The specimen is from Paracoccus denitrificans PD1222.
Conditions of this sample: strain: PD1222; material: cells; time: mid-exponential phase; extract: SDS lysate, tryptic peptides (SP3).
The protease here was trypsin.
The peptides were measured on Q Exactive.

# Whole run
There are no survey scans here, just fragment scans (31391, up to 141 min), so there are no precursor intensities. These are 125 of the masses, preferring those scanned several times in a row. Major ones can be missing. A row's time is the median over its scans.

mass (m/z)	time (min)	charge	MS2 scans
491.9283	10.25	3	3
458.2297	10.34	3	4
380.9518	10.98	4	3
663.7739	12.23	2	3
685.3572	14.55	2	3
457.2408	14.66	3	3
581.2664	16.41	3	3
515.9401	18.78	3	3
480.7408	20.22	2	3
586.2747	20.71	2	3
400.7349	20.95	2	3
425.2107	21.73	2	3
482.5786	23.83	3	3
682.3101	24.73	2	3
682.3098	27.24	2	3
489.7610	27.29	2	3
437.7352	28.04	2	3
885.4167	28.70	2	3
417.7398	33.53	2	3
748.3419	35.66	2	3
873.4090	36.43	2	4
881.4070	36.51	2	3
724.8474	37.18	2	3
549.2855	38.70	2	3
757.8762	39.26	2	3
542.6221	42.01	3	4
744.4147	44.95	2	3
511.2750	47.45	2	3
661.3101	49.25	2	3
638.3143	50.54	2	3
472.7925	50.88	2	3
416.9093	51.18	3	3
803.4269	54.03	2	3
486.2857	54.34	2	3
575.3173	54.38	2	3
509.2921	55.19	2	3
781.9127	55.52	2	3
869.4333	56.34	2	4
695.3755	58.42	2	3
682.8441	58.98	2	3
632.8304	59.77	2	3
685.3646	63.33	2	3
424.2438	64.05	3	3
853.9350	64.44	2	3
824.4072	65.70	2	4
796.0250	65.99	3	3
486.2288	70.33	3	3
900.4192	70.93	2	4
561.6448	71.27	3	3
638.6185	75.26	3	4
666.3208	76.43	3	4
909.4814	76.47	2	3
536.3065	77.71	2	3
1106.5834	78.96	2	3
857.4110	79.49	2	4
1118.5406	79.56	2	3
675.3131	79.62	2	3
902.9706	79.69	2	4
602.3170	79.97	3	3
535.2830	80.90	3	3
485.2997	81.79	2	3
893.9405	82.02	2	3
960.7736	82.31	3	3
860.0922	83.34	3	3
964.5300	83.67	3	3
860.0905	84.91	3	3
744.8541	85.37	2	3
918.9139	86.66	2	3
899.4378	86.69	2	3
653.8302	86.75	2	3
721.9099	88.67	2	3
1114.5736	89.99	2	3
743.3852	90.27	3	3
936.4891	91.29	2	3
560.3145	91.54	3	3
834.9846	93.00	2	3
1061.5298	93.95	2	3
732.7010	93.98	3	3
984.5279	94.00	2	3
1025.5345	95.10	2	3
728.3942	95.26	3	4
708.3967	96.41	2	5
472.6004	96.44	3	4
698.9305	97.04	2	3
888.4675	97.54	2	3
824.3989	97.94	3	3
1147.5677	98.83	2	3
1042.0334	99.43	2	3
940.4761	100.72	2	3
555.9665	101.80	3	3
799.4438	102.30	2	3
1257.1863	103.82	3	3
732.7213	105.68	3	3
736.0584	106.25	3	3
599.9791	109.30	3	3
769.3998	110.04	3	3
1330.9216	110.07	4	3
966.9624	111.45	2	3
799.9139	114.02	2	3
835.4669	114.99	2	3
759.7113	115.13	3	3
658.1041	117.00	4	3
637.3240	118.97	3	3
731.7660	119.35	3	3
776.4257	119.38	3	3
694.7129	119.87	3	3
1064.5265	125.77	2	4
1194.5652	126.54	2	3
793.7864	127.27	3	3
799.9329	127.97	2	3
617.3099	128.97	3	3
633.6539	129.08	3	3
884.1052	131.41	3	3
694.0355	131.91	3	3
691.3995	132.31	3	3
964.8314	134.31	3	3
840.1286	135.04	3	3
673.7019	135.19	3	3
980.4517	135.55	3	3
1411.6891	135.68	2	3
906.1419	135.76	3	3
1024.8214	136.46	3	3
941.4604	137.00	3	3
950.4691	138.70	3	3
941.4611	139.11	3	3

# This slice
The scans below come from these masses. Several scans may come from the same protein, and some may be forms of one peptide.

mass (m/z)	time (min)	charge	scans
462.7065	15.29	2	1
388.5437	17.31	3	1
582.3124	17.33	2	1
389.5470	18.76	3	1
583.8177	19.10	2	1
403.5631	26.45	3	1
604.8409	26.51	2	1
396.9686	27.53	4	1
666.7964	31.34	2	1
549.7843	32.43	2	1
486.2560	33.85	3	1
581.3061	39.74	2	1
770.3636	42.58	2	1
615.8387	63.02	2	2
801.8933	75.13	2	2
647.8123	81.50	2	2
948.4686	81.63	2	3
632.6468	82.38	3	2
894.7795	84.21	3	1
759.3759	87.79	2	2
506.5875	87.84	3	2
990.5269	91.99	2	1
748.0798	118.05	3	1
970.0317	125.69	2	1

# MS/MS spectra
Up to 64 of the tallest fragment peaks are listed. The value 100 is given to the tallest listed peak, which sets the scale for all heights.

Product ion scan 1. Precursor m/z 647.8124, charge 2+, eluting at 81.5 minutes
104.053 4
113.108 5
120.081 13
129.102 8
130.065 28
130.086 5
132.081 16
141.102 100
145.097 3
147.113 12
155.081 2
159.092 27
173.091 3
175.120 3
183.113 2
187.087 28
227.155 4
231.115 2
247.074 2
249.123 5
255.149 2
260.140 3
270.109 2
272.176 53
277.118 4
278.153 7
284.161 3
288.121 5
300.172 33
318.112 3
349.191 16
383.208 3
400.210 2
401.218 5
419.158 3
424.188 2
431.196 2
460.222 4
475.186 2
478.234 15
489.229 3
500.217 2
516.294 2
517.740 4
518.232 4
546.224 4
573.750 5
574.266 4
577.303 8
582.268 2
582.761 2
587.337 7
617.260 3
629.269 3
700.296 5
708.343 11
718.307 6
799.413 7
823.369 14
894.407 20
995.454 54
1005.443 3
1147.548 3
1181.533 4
Sequence: LWTADMVEAMK
Assignment confidence: 99%
Protein: NAD(P) transhydrogenase subunit alpha (Pden_4048, A1B9C0)
Marked peaks:
ion	m/z
immonium M	104.053
y1-H2O	129.102
y1-NH3	130.086
internal TA-CO	145.097
y1	147.113
internal TA-H2O	155.081
immonium W	159.092
internal TA	173.091
internal MV	231.115
internal DM	247.074
internal TAD-H2O	270.109
a2	272.176
y2	278.153
internal TAD	288.121
b2	300.172
internal ADM	318.112
y3	349.191
b3-H2O	383.208
b3	401.218
internal TADM	419.158
internal MVEA	431.196
y4-H2O	460.222
internal DMVE	475.186
y4	478.234
y9-H2O(2+)	489.229
y5	577.303
y10-H2O(2+)	582.268
y10-NH3(2+)	582.761
y6	708.343
y7	823.369
y8	894.407
y9	995.454
y10	1181.533

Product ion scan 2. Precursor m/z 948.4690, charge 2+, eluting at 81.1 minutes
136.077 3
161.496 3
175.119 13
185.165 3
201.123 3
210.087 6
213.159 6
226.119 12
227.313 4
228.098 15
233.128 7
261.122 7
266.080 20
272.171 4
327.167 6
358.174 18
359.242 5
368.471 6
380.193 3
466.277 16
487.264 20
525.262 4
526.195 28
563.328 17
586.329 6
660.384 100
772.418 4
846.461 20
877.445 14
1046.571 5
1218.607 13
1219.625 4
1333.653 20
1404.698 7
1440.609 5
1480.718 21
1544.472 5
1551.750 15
Sequence: GSTVAFDGDVTWPPPPPR
Assignment confidence: 99%
Protein: NAD(P) transhydrogenase subunit alpha (Pden_4048, A1B9C0)
Marked peaks:
ion	m/z
y1	175.119
internal TV	201.123
b3-H2O	228.098
y2	272.171
b4-H2O	327.167
y4	466.277
y5	563.328
y6	660.384
y7	846.461
y9	1046.571
y11	1218.607
y12	1333.653
y13	1480.718
y14	1551.750

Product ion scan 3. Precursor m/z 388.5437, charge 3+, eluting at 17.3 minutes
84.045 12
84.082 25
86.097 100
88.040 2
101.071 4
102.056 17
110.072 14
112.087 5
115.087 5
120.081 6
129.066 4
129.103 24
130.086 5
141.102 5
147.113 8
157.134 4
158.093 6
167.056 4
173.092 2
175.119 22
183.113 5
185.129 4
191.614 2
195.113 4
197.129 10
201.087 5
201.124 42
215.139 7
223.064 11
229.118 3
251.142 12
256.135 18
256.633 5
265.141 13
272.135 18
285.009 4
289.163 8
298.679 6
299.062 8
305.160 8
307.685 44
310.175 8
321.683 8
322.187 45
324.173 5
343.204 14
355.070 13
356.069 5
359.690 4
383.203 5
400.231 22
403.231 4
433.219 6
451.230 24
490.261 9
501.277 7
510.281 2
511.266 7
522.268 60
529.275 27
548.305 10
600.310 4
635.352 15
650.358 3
Sequence: RDKEIAEFR
Assignment confidence: 99%
Protein: NAD(P) transhydrogenase subunit alpha (Pden_4048, A1B9C0)
Marked peaks:
ion	m/z
immonium E-H2O	84.045
immonium K-NH3	84.082
immonium L/I	86.097
immonium D	88.040
immonium E	102.056
immonium R-NH3	112.087
immonium F	120.081
internal IA-CO	157.134
y1-NH3	158.093
internal AE-CO	173.092
y1	175.119
internal IA	185.129
b3-H2O(2+)	191.614
internal AE	201.087
b4-H2O(2+)	256.135
b4(2+)	265.141
b2	272.135
y2-NH3	305.160
b5(2+)	321.683
y2	322.187
b3-NH3	383.203
b3	400.231
y3-H2O	433.219
y3	451.230
a4	501.277
b4-H2O	511.266
y4	522.268
b4	529.275
y5	635.352

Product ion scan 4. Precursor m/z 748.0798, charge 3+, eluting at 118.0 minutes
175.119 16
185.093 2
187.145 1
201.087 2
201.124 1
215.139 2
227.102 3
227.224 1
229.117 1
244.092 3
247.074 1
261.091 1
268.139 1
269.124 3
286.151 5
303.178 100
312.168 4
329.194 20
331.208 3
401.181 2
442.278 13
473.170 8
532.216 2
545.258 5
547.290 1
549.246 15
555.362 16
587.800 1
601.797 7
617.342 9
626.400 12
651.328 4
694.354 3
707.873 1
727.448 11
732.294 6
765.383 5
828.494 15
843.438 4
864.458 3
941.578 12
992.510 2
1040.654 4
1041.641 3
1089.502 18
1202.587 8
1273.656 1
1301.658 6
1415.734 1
Sequence: FRELAPEMDIVITTALIPGR
Assignment confidence: 99%
Protein: NAD(P) transhydrogenase subunit alpha (Pden_4048, A1B9C0)
Marked peaks:
ion	m/z
y1	175.119
internal IT-CO	187.145
internal DI-CO	201.124
internal IT	215.139
internal PE	227.102
internal DI	229.117
internal MD	247.074
internal EM	261.091
internal RE-H2O	268.139
internal RE	286.151
y3-NH3	312.168
y3	329.194
y4	442.278
internal PEMD	473.170
b9(2+)	545.258
y5	555.362
b10(2+)	601.797
b5	617.342
y6	626.400
b11(2+)	651.328
b12(2+)	707.873
y7	727.448
y8	828.494
b7	843.438
y9	941.578
y10	1040.654
b9	1089.502
b10	1202.587
a11	1273.656
b11	1301.658

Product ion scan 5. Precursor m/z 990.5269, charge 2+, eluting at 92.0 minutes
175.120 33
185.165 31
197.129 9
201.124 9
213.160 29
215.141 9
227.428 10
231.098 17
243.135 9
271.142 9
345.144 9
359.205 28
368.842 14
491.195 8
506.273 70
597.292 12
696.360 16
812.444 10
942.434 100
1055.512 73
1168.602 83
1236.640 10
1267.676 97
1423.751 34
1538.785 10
Sequence: IVTENGVVIIGYTDFPSR
Assignment confidence: 99%
Protein: NAD(P) transhydrogenase subunit alpha (Pden_4048, A1B9C0)
Marked peaks:
ion	m/z
y1	175.120
a2	185.165
internal VT	201.124
b2	213.160
internal TE	231.098
internal NGV	271.142
internal TEN	345.144
y3	359.205
y4	506.273
b6-NH3	597.292
b7-NH3	696.360
b8	812.444
y8	942.434
y9	1055.512
y10	1168.602
y11	1267.676
y13	1423.751

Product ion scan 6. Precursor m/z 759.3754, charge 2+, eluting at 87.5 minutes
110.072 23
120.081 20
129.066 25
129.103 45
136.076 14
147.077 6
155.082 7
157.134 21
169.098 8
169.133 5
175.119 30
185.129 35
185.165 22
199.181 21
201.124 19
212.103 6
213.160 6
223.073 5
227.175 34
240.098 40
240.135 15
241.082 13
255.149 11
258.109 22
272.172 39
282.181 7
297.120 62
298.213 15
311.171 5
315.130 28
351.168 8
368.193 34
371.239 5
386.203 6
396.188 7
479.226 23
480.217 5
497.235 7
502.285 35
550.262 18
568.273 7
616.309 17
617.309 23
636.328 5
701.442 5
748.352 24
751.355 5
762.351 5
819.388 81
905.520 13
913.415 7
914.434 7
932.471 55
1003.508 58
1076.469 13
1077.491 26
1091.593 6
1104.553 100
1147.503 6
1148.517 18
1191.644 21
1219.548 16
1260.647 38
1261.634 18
Sequence: EQGVTAIAMDMVPR
Assignment confidence: 99%
Protein: NAD(P) transhydrogenase subunit alpha (Pden_4048, A1B9C0)
Marked peaks:
ion	m/z
internal AI-CO	157.134
y1	175.119
internal AI	185.129
internal VT	201.124
b2-H2O	240.098
b2-NH3	241.082
y2-NH3	255.149
b2	258.109
y2	272.172
b3-H2O	297.120
b3	315.130
y3	371.239
internal QGVT	386.203
b4-H2O	396.188
b5-H2O	497.235
y4	502.285
b6-H2O	568.273
y5	617.309
y6	748.352
y7	819.388
y8	932.471
y9	1003.508
y10	1104.553
y12	1260.647

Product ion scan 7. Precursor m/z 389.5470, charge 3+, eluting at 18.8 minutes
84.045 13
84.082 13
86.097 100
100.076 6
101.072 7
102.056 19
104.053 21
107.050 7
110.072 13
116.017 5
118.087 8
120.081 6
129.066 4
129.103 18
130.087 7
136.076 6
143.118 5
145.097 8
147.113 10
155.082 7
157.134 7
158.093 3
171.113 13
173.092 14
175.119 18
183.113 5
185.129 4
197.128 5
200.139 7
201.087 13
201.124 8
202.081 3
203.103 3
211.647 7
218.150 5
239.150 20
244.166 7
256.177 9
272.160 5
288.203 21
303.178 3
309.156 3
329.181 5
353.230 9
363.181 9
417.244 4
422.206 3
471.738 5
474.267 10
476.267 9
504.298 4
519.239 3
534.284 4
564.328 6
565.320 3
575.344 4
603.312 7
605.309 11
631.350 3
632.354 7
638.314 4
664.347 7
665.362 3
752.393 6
Sequence: VRPPNEGELR
Assignment confidence: 99%
Protein: NAD(P) transhydrogenase subunit alpha (Pden_4048, A1B9C0)
Marked peaks:
ion	m/z
immonium E-H2O	84.045
immonium L/I	86.097
immonium E	102.056
y1-NH3	158.093
y1	175.119
b2-NH3	239.150
b2	256.177
y2	288.203
internal PPN	309.156
b3	353.230
y3	417.244
y4	474.267
y9(2+)	534.284
b5	564.328
y5	603.312

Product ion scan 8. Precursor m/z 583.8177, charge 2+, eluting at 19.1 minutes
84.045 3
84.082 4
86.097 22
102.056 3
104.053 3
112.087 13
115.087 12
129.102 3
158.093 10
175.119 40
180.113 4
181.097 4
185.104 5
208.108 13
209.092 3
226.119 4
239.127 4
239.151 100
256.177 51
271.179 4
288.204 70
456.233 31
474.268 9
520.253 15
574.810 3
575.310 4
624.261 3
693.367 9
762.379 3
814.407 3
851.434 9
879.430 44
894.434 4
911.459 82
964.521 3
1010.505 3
Same neutral mass as scan 7, in a different charge state and at about the same time. The peaks in common include scan 7's b2, y1, y2 and y4.
Sequence: VRPPNEGELR
Assignment confidence: 99%
Protein: NAD(P) transhydrogenase subunit alpha (Pden_4048, A1B9C0)
Marked peaks:
ion	m/z
immonium E-H2O	84.045
immonium L/I	86.097
immonium E	102.056
immonium R-NH3	112.087
y1-NH3	158.093
y1	175.119
b2-NH3	239.151
b2	256.177
y2-NH3	271.179
y2	288.204
y8(2+)	456.233
y4	474.268
prec-H2O(2+)	574.810
prec-NH3(2+)	575.310
internal PPNEGE	624.261
b6	693.367
y7	814.407
a8	851.434
b8	879.430
y8-NH3	894.434
y8	911.459

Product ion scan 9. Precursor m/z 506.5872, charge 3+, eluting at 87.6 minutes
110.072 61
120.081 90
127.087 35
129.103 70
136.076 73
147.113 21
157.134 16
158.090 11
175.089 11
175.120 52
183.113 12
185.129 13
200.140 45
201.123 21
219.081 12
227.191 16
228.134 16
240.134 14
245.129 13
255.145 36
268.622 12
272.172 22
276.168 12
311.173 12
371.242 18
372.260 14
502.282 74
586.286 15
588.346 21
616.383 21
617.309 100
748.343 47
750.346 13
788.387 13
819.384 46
Same neutral mass as scan 6, at another charge and at about the same time. Recurring here: scan 6's y1, y2, y3, y4, y5, y6 and y7.
Sequence: EQGVTAIAMDMVPR
Assignment confidence: 99%
Protein: NAD(P) transhydrogenase subunit alpha (Pden_4048, A1B9C0)
Marked peaks:
ion	m/z
y1-NH3	158.090
y1	175.120
y2-NH3	255.145
y2	272.172
y3	371.242
y4	502.282
b6	586.286
y5	617.309
y6	748.343
y7	819.384

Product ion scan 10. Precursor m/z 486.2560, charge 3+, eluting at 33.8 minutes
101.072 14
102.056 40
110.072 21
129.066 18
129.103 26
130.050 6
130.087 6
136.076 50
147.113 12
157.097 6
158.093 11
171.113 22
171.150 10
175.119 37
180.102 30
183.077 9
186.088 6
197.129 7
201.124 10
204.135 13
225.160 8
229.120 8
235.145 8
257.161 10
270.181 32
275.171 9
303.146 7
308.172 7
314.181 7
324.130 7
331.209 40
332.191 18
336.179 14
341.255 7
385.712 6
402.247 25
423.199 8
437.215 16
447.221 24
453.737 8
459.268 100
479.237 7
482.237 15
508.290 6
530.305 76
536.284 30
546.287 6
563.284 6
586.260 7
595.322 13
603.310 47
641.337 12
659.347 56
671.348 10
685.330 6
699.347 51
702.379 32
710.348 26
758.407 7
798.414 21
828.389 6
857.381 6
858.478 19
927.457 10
Sequence: LGHEVYVEAGAGVR
Assignment confidence: 99%
Protein: NAD(P) transhydrogenase subunit alpha (Pden_4048, A1B9C0)
Marked peaks:
ion	m/z
internal AG-CO	101.072
immonium E	102.056
immonium H	110.072
internal AG	129.066
internal GV-CO	129.103
immonium Y	136.076
internal GV	157.097
y1-NH3	158.093
b2	171.113
y1	175.119
internal GAG	186.088
internal EV-CO	201.124
internal EV	229.120
y2-NH3	257.161
b3	308.172
y3-NH3	314.181
internal GHE	324.130
y3	331.209
y4	402.247
internal GHEV	423.199
b4	437.215
y5	459.268
a5	508.290
y6	530.305
b5	536.284
y7-H2O	641.337
y7	659.347
a6	671.348
b6	699.347
b7	798.414
b8	927.457

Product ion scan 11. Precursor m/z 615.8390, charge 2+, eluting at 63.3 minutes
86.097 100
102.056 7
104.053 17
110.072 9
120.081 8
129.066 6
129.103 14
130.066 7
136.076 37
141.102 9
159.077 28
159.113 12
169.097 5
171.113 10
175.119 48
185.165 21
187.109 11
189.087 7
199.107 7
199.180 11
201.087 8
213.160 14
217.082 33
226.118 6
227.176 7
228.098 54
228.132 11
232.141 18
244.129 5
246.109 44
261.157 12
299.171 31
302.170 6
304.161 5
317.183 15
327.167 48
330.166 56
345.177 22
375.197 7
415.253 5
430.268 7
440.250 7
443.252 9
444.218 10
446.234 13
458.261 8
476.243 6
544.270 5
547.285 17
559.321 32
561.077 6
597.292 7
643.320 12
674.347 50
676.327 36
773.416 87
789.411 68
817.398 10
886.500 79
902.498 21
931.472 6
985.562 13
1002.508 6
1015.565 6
Sequence: TGSVIVDLAAER
Assignment confidence: 99%
Protein: NAD(P) transhydrogenase subunit alpha (Pden_4048, A1B9C0)
Marked peaks:
ion	m/z
immonium L/I	86.097
immonium E	102.056
b2	159.077
internal SV-CO	159.113
internal SV-H2O	169.097
y1	175.119
internal VI-CO	185.165
internal SV	187.109
internal AE	201.087
internal VI	213.160
internal GSV-H2O	226.118
b3-H2O	228.098
internal GSV	244.129
b3	246.109
y2	304.161
a4	317.183
b4-H2O	327.167
b4	345.177
y3	375.197
a5	430.268
b5-H2O	440.250
y4	446.234
b5	458.261
y5	559.321
y6	674.347
y7	773.416
y8	886.500
y9	985.562

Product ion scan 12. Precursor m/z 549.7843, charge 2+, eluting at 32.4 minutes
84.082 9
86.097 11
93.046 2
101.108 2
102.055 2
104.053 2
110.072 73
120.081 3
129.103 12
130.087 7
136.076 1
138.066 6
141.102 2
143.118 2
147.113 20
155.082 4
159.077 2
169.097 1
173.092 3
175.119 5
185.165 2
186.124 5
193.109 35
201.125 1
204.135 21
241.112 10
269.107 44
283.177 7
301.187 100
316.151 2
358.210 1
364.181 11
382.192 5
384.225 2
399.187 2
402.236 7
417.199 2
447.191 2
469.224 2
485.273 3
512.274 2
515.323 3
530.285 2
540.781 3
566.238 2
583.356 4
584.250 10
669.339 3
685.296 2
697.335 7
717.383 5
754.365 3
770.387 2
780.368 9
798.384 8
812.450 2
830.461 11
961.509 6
Sequence: HMLSDLTPGK
Assignment confidence: 99%
Protein: NAD(P) transhydrogenase subunit alpha (Pden_4048, A1B9C0)
Marked peaks:
ion	m/z
immonium K-NH3	84.082
immonium L/I	86.097
immonium K	101.108
immonium M	104.053
immonium H	110.072
y1-H2O	129.103
y1-NH3	130.087
y1	147.113
internal PG	155.082
y2-H2O	186.124
internal LS	201.125
y2	204.135
a2	241.112
b2	269.107
y3-H2O	283.177
y3	301.187
internal LSD	316.151
b3-H2O	364.181
b3	382.192
y4-H2O	384.225
y4	402.236
internal SDLT	417.199
internal MLSD	447.191
b4	469.224
y5	515.323
prec-H2O(2+)	540.781
b5-H2O	566.238
b5	584.250
a6	669.339
b6	697.335
y7	717.383
a7	770.387
b7-H2O	780.368
b7	798.384
y8-H2O	812.450
y8	830.461
y9	961.509

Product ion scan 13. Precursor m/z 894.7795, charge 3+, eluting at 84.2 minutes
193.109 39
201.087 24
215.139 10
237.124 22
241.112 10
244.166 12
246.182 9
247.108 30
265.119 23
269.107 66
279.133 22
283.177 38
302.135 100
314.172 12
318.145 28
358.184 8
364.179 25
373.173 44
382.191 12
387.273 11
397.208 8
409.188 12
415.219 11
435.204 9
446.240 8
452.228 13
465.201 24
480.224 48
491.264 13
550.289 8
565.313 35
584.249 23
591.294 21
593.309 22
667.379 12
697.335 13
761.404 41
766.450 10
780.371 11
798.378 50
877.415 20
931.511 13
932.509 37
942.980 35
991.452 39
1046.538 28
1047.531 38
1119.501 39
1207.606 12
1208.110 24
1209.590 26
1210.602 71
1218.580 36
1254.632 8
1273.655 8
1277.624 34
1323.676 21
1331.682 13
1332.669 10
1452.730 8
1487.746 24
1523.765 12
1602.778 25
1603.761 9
Relative to scan 12, the neutral mass is about 1583.76 Da heavier. Recurring here: scan 12's b2, b3, b5, b6 and b7.
Sequence: HMLSDLTPGKDGVIVQNMEDDVIR
Assignment confidence: 99%
Protein: NAD(P) transhydrogenase subunit alpha (Pden_4048, A1B9C0)
Marked peaks:
ion	m/z
a2	241.112
b2	269.107
internal PGK	283.177
b3-H2O	364.179
b3	382.191
y3	387.273
b5	584.249
b6	697.335
b7-H2O	780.371
b7	798.378
y7	877.415
y17(2+)	942.980
y8	991.452
y9	1119.501
y22(2+)	1207.606
y22(2+) isotope	1208.110
y10	1218.580
y11	1331.682
y13	1487.746
y14	1602.778
Probably co-isolated: YTAELYDGIGLTEDVK, 2+, precursor 893.94. Ions: y2 246.182, b2 265.119, b4 465.201, y7 761.404, y9 931.511, y10 1046.538

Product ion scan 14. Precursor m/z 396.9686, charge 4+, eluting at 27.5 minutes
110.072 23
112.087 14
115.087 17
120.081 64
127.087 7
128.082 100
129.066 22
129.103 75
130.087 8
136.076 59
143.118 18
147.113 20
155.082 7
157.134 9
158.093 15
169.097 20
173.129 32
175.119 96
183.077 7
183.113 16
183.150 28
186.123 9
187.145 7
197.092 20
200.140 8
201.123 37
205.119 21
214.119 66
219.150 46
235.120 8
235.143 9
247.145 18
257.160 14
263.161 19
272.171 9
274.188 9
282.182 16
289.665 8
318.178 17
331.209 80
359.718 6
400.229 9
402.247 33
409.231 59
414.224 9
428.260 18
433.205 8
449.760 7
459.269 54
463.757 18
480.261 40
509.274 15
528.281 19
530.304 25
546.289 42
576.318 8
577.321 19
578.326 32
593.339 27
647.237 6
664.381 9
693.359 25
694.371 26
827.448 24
Against scan 10, the neutral mass is about 128.10 Da heavier. Shared peaks include that scan's y1, y3, y4, y5 and y6. Shifted by that mass: scan 10's b5 to 664.381 (b6 here), b6 to 827.448 (b7 here).
Sequence: KLGHEVYVEAGAGVR
Assignment confidence: 99%
Protein: NAD(P) transhydrogenase subunit alpha (Pden_4048, A1B9C0)
Marked peaks:
ion	m/z
immonium H	110.072
immonium R-NH3	112.087
immonium Y	136.076
y1-NH3	158.093
y1	175.119
y2-NH3	257.160
y2	274.188
b3-NH3	282.182
y3	331.209
y4	402.247
b7(2+)	414.224
y5	459.269
b8(2+)	463.757
b9(2+)	528.281
y6	530.304
b6	664.381
b7	827.448

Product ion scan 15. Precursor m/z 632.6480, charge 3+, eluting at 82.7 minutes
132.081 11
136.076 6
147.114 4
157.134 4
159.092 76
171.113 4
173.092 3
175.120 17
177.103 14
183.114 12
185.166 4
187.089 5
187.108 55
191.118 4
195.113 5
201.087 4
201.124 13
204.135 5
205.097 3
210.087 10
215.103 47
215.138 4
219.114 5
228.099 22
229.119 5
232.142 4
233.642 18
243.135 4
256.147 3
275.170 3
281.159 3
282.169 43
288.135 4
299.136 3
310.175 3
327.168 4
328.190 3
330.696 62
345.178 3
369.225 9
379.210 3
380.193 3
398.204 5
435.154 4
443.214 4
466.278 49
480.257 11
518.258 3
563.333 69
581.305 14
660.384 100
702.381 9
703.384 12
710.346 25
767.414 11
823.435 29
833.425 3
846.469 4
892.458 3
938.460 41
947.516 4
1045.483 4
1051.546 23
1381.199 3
The same neutral mass as scan 2, in a different charge state, but 2 min later. Recurring here: scan 2's y1, y4, y5, y6 and y7.
Sequence: GSTVAFDGDVTWPPPPPR
Assignment confidence: 99%
Protein: NAD(P) transhydrogenase subunit alpha (Pden_4048, A1B9C0)
Marked peaks:
ion	m/z
immonium W	159.092
internal VA	171.113
y1	175.120
internal TV-H2O	183.114
internal AF-CO	191.118
internal PP	195.113
internal TV	201.124
internal AF	219.114
b3-H2O	228.099
y4(2+)	233.642
y5(2+)	282.169
internal TW	288.135
b4-H2O	327.168
y6(2+)	330.696
b4	345.178
y3	369.225
b5-H2O	398.204
internal FDGD	435.154
y4	466.278
y5	563.333
y10(2+)	581.305
y6	660.384
y7	846.469
y8	947.516
Probably co-isolated: DVIDLETTFGR, 2+, precursor 633.32. Ions: b2 215.103, y2 232.142, b3 328.190, y3 379.210, b4 443.214, y4 480.257, y6 710.346, y7 823.435, y8 938.460, y9 1051.546

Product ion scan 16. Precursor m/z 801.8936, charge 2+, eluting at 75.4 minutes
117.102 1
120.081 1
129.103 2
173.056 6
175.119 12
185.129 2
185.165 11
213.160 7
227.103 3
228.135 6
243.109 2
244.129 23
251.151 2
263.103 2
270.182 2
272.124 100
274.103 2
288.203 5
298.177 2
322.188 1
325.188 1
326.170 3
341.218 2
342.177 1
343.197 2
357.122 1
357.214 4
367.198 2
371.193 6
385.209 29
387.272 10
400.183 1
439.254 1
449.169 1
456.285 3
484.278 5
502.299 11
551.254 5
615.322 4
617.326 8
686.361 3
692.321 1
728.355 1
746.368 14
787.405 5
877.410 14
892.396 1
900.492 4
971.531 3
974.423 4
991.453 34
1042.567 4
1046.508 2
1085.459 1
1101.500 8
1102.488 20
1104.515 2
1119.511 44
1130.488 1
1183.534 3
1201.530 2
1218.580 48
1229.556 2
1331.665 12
Against scan 13, the neutral mass is about 1079.54 Da lighter. Recurring here: that scan's y3, y7, y8, y9, y10 and y11.
Sequence: DGVIVQNMEDDVIR
Assignment confidence: 99%
Protein: NAD(P) transhydrogenase subunit alpha (Pden_4048, A1B9C0)
Marked peaks:
ion	m/z
b2	173.056
y1	175.119
internal VI-CO	185.165
internal VI	213.160
internal VQ	228.135
internal QN	243.109
a3	244.129
internal GVI	270.182
b3	272.124
y2	288.203
internal IVQ	341.218
internal VQN	342.177
a4	357.214
b4-H2O	367.198
b4	385.209
y3	387.272
a5	456.285
b5	484.278
y4	502.299
y9-H2O(2+)	551.254
y5	617.326
y6-H2O	728.355
y6	746.368
y7	877.410
y8-NH3	974.423
y8	991.453
y9-NH3	1102.488
y9	1119.511
y10	1218.580
y11	1331.665

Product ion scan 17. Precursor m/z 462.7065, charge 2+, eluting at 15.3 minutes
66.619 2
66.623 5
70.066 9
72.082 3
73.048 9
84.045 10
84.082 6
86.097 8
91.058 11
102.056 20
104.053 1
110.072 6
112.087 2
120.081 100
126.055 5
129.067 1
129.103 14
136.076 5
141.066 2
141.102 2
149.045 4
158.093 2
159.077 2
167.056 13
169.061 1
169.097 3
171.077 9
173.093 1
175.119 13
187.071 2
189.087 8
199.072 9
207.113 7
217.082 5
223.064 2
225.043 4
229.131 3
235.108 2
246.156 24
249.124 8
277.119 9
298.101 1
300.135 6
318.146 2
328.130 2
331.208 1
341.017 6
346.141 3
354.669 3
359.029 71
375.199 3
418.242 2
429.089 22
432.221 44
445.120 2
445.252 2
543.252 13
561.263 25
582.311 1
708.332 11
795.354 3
Sequence: ESFEGEAR
Assignment confidence: 99%
Protein: NAD(P) transhydrogenase subunit alpha (Pden_4048, A1B9C0)
Marked peaks:
ion	m/z
immonium E-H2O	84.045
a1	102.056
immonium R-NH3	112.087
immonium F	120.081
y1-NH3	158.093
internal EG-CO	159.077
internal EG-H2O	169.061
y1	175.119
internal EG	187.071
a2	189.087
b2-H2O	199.072
internal SF-CO	207.113
b2	217.082
y2-NH3	229.131
internal SF	235.108
y2	246.156
internal FE-CO	249.124
internal FE	277.119
b3-H2O	346.141
y6(2+)	354.669
y3	375.199
y4	432.221
y5-H2O	543.252
y5	561.263
y6	708.332

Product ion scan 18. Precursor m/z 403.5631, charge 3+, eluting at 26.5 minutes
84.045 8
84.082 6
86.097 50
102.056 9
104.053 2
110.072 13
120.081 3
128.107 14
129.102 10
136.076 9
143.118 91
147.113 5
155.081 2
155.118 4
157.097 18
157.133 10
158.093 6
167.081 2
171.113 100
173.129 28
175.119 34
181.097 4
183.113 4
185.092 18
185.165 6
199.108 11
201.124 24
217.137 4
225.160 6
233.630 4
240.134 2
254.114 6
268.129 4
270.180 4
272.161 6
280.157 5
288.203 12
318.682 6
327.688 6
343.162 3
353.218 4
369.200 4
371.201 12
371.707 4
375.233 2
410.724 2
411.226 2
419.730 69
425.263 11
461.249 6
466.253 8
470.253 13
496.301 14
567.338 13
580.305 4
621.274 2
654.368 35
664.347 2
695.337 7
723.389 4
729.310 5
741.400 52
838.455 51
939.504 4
Sequence: VAVTPSSAAHLR
Assignment confidence: 99%
Protein: NAD(P) transhydrogenase subunit alpha (Pden_4048, A1B9C0)
Marked peaks:
ion	m/z
immonium L/I	86.097
immonium H	110.072
a2	143.118
internal PS-CO	157.097
y1-NH3	158.093
internal PS-H2O	167.081
b2	171.113
internal VT-CO	173.129
y1	175.119
internal TP-H2O	181.097
internal VT-H2O	183.113
internal PS	185.092
internal TP	199.108
internal VT	201.124
b3	270.180
internal AVT	272.161
y2	288.203
y6-H2O(2+)	318.682
y6(2+)	327.688
internal PSSA	343.162
b4-H2O	353.218
y7(2+)	371.201
y8-H2O(2+)	410.724
y8-H2O(2+) isotope	411.226
y8(2+)	419.730
y3	425.263
b10(2+)	461.249
y9(2+)	470.253
y4	496.301
y5	567.338
y6	654.368
y7-H2O	723.389
y7	741.400
y8	838.455
y9	939.504

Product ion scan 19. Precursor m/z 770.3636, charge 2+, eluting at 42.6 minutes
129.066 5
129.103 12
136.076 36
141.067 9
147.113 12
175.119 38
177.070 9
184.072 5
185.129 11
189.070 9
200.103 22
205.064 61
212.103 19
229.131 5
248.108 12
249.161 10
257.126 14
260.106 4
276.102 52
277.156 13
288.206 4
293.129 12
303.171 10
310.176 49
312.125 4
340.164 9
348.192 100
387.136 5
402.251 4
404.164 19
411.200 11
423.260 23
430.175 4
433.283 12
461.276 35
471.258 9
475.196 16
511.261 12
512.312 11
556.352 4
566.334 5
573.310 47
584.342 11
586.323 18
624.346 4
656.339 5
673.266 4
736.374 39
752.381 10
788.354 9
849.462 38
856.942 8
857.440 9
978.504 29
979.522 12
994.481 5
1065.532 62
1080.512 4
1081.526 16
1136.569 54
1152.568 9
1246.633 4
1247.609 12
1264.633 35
Sequence: M[Oxidation]GAQASELYGNNIR
Assignment confidence: 99%
Protein: NAD(P) transhydrogenase subunit alpha (Pden_4048, A1B9C0)
Marked peaks:
ion	m/z
internal GA	129.066
immonium Y	136.076
b2-CH4SO	141.067
y1	175.119
a2	177.070
internal AQ	200.103
b2	205.064
b3-CH4SO	212.103
a3	248.108
internal LY-CO	249.161
internal GAQ	257.126
b3	276.102
internal LY	277.156
y2	288.206
b4-CH4SO	340.164
b4-NH3	387.136
y3	402.251
b4	404.164
b5-CH4SO	411.200
b5	475.196
y5	573.310
b7-H2O	673.266
y6	736.374
y7	849.462
y8	978.504
y9	1065.532
y10	1136.569
y11-H2O	1246.633
y11-NH3	1247.609
y11	1264.633

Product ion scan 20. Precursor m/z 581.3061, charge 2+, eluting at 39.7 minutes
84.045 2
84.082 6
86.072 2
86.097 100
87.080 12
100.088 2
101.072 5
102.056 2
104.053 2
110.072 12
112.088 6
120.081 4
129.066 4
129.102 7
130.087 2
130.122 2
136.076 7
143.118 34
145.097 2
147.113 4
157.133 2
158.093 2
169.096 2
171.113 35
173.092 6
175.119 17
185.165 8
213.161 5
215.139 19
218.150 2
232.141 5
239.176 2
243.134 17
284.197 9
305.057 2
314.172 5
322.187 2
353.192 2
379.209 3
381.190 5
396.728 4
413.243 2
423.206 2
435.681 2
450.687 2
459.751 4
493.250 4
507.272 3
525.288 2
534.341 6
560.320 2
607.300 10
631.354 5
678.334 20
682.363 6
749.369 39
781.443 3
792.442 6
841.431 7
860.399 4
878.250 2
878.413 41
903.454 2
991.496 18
Sequence: AVIEAANNFGR
Assignment confidence: 99%
Protein: NAD(P) transhydrogenase subunit alpha (Pden_4048, A1B9C0)
Marked peaks:
ion	m/z
immonium E-H2O	84.045
immonium L/I	86.097
immonium E	102.056
immonium R-NH3	112.088
immonium F	120.081
a2	143.118
y1-NH3	158.093
b2	171.113
y1	175.119
internal VI-CO	185.165
internal VI	213.161
internal IE-CO	215.139
y2	232.141
internal IE	243.134
b3	284.197
internal IEA	314.172
y3	379.209
b4	413.243
y4	493.250
y5	607.300
y6	678.334
y7	749.369
y8-H2O	860.399
y8	878.413
y9	991.496

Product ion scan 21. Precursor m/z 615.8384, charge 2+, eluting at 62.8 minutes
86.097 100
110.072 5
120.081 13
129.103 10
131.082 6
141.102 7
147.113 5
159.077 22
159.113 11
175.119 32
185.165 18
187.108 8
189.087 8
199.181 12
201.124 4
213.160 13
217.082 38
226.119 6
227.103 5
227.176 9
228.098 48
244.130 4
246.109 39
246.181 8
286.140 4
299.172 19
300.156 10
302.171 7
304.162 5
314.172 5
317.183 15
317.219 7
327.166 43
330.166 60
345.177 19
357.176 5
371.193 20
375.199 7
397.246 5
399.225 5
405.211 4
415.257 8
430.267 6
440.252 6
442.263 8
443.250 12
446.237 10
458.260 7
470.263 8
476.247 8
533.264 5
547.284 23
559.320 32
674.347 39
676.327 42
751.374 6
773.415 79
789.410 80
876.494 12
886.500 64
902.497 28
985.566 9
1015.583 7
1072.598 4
Same precursor as scan 11. Shared peaks include scan 11's y2, y3, y4, y5, y6, y7, y8 and y9.
Sequence: TGSVIVDLAAER
Assignment confidence: 99%
Protein: NAD(P) transhydrogenase subunit alpha (Pden_4048, A1B9C0)
Marked peaks:
ion	m/z
immonium L/I	86.097
a2	131.082
b2	159.077
internal SV-CO	159.113
y1	175.119
internal VI-CO	185.165
internal SV	187.108
internal VI	213.160
internal GSV-H2O	226.119
b3-H2O	228.098
internal GSV	244.130
b3	246.109
internal DLA	300.156
y2	304.162
a4	317.183
b4-H2O	327.166
b4	345.177
internal DLAA	371.193
y3	375.199
internal VDLA	399.225
a5	430.267
b5-H2O	440.252
y4	446.237
b5	458.260
y5	559.320
y6	674.347
y7	773.415
y8	886.500
y9	985.566
y10	1072.598

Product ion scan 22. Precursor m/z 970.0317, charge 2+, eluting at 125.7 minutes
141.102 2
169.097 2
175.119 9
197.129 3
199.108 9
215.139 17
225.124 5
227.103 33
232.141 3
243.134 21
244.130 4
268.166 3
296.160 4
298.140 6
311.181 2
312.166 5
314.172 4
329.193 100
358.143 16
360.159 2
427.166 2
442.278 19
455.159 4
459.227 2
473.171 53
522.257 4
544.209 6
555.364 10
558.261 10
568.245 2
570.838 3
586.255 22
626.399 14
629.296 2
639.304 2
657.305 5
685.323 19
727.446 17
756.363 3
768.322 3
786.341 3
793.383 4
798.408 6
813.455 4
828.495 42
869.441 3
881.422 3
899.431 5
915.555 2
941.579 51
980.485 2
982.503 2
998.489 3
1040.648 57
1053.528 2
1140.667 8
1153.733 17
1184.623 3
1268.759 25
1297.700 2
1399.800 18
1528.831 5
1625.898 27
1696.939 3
Compared with scan 4, the neutral mass is about 303.17 Da lighter. The peaks in common include scan 4's y3, y4, y5, y6, y7, y8, y9 and y10. Moved by the same mass: that scan's b5 to 314.172 (b3 here), b9 to 786.341 (b7 here), b11 to 998.489 (b9 here).
Sequence: ELAPEMDIVITTALIPGR
Assignment confidence: 99%
Protein: NAD(P) transhydrogenase subunit alpha (Pden_4048, A1B9C0)
Marked peaks:
ion	m/z
internal AP-CO	141.102
internal AP	169.097
y1	175.119
internal PE-CO	199.108
a2	215.139
b2-H2O	225.124
internal PE	227.103
y2	232.141
b2	243.134
internal IPG	268.166
b3-H2O	296.160
internal APE	298.140
y3-H2O	311.181
y3-NH3	312.166
b3	314.172
y3	329.193
internal PEM	358.143
internal MDI	360.159
y4	442.278
internal MDIV	459.227
internal PEMD	473.171
b5-H2O	522.257
y5	555.364
internal PEMDI	586.255
y6	626.399
internal PEMDIV	685.323
y7	727.446
b7-H2O	768.322
b7	786.341
y15(2+)	813.455
y8	828.495
y9	941.579
b9-H2O	980.485
b9	998.489
y10	1040.648
y11	1153.733
y12	1268.759
y13	1399.800
y14	1528.831
y15	1625.898
y16	1696.939

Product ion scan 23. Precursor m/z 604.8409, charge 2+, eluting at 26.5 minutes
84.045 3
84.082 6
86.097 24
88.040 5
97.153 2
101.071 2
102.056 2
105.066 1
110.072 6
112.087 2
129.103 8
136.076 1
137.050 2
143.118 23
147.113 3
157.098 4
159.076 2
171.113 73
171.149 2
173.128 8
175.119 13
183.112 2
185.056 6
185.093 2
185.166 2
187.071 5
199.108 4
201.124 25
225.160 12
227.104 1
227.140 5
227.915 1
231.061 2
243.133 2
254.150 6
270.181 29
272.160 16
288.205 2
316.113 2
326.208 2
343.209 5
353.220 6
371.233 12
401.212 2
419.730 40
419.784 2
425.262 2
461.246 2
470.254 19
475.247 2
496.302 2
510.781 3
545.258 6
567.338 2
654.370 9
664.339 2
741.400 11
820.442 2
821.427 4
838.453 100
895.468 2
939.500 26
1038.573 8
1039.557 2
The same neutral mass as scan 18, at another charge and at about the same time. Recurring here: scan 18's y4, y5, y6, y7, y8, y8(2+), y9 and y9(2+).
Sequence: VAVTPSSAAHLR
Assignment confidence: 99%
Protein: NAD(P) transhydrogenase subunit alpha (Pden_4048, A1B9C0)
Marked peaks:
ion	m/z
immonium L/I	86.097
immonium H	110.072
immonium R-NH3	112.087
a2	143.118
internal PS-CO	157.098
internal SA	159.076
b2	171.113
internal VT-CO	173.128
y1	175.119
internal VT-H2O	183.112
internal PS	185.093
internal TP	199.108
internal VT	201.124
internal AVT-H2O	254.150
b3	270.181
internal AVT	272.160
y2	288.205
b4-H2O	353.220
b4	371.233
y8(2+)	419.730
y3	425.262
b10(2+)	461.246
y9(2+)	470.254
y4	496.302
y10-H2O(2+)	510.781
y5	567.338
y6	654.370
y7	741.400
y8-H2O	820.442
y8-NH3	821.427
y8	838.453
y9	939.500
y10	1038.573

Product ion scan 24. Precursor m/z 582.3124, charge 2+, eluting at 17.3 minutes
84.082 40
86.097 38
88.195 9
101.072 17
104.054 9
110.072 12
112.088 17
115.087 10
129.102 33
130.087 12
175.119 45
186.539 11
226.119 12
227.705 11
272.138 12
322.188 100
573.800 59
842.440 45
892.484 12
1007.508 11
The same neutral mass as scan 3, in a different charge state and at about the same time. The peaks in common include that scan's b2, y1 and y2.
Sequence: RDKEIAEFR
Assignment confidence: 98%
Protein: NAD(P) transhydrogenase subunit alpha (Pden_4048, A1B9C0)
Marked peaks:
ion	m/z
immonium K-NH3	84.082
immonium L/I	86.097
immonium R-NH3	112.088
y1	175.119
b2	272.138
y2	322.188
prec-NH3(2+)	573.800
b7	842.440
y7	892.484
y8	1007.508

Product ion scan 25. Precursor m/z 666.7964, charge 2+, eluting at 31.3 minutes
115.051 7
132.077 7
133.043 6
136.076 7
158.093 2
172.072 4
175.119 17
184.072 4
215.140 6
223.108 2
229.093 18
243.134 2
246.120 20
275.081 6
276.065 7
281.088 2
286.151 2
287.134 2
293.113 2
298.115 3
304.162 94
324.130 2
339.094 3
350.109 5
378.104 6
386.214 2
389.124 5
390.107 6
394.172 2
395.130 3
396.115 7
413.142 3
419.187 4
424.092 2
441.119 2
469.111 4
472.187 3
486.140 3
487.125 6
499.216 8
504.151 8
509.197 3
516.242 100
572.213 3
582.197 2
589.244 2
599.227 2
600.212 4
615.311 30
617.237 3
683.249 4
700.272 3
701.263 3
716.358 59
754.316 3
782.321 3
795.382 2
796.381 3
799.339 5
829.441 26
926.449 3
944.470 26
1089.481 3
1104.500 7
Sequence: GGNC[Carbamidomethyl]DLTVPDER
Assignment confidence: 99%
Protein: NAD(P) transhydrogenase subunit alpha (Pden_4048, A1B9C0)
Marked peaks:
ion	m/z
b2	115.051
immonium C(cam)	133.043
y1-NH3	158.093
internal GN	172.072
y1	175.119
internal LT	215.140
b3	229.093
internal NC[Carbamidomethyl]	275.081
internal C[Carbamidomethyl]D	276.065
y2-H2O	286.151
y2-NH3	287.134
y2	304.162
b4	389.124
internal NC[Carbamidomethyl]D	390.107
y3	419.187
b5-H2O	486.140
b5-NH3	487.125
y4-NH3	499.216
b5	504.151
y4	516.242
a6	589.244
b6-H2O	599.227
b6-NH3	600.212
y5	615.311
b6	617.237
b7-H2O	700.272
b7-NH3	701.263
y6	716.358
b8-H2O	799.339
y7	829.441
y8	944.470
y9	1104.500

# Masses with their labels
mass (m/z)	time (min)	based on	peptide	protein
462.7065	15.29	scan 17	ESFEGEAR	NAD(P) transhydrogenase subunit alpha (A1B9C0)
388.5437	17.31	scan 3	RDKEIAEFR	NAD(P) transhydrogenase subunit alpha (A1B9C0)
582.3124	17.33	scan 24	RDKEIAEFR	NAD(P) transhydrogenase subunit alpha (A1B9C0)
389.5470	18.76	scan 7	VRPPNEGELR	NAD(P) transhydrogenase subunit alpha (A1B9C0)
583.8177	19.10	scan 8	VRPPNEGELR	NAD(P) transhydrogenase subunit alpha (A1B9C0)
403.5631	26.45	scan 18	VAVTPSSAAHLR	NAD(P) transhydrogenase subunit alpha (A1B9C0)
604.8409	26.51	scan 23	VAVTPSSAAHLR	NAD(P) transhydrogenase subunit alpha (A1B9C0)
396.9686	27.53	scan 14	KLGHEVYVEAGAGVR	NAD(P) transhydrogenase subunit alpha (A1B9C0)
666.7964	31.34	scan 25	GGNC[Carbamidomethyl]DLTVPDER	NAD(P) transhydrogenase subunit alpha (A1B9C0)
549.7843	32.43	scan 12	HMLSDLTPGK	NAD(P) transhydrogenase subunit alpha (A1B9C0)
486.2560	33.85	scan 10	LGHEVYVEAGAGVR	NAD(P) transhydrogenase subunit alpha (A1B9C0)
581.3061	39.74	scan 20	AVIEAANNFGR	NAD(P) transhydrogenase subunit alpha (A1B9C0)
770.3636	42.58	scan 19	M[Oxidation]GAQASELYGNNIR	NAD(P) transhydrogenase subunit alpha (A1B9C0)
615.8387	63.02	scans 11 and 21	TGSVIVDLAAER	NAD(P) transhydrogenase subunit alpha (A1B9C0)
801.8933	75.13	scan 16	DGVIVQNMEDDVIR	NAD(P) transhydrogenase subunit alpha (A1B9C0)
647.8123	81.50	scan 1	LWTADMVEAMK	NAD(P) transhydrogenase subunit alpha (A1B9C0)
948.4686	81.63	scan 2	GSTVAFDGDVTWPPPPPR	NAD(P) transhydrogenase subunit alpha (A1B9C0)
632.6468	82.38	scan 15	GSTVAFDGDVTWPPPPPR	NAD(P) transhydrogenase subunit alpha (A1B9C0)
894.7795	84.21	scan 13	HMLSDLTPGKDGVIVQNMEDDVIR	NAD(P) transhydrogenase subunit alpha (A1B9C0)
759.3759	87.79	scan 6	EQGVTAIAMDMVPR	NAD(P) transhydrogenase subunit alpha (A1B9C0)
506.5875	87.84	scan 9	EQGVTAIAMDMVPR	NAD(P) transhydrogenase subunit alpha (A1B9C0)
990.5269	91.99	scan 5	IVTENGVVIIGYTDFPSR	NAD(P) transhydrogenase subunit alpha (A1B9C0)
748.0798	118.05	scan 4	FRELAPEMDIVITTALIPGR	NAD(P) transhydrogenase subunit alpha (A1B9C0)
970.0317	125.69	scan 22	ELAPEMDIVITTALIPGR	NAD(P) transhydrogenase subunit alpha (A1B9C0)

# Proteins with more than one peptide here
- Scans 1, 2, 3, 4, 5, 6, 7, 8, 9, 10, 11, 12, 13, 14, 15, 16, 17, 18, 19, 20, 21, 22, 23, 24 and 25: 19 peptides of NAD(P) transhydrogenase subunit alpha (Pden_4048, A1B9C0). These scans cover residues 8-42, 74-83, 109-122, 143-153, 247-266, 271-379 and 401-409 of its 524 residues.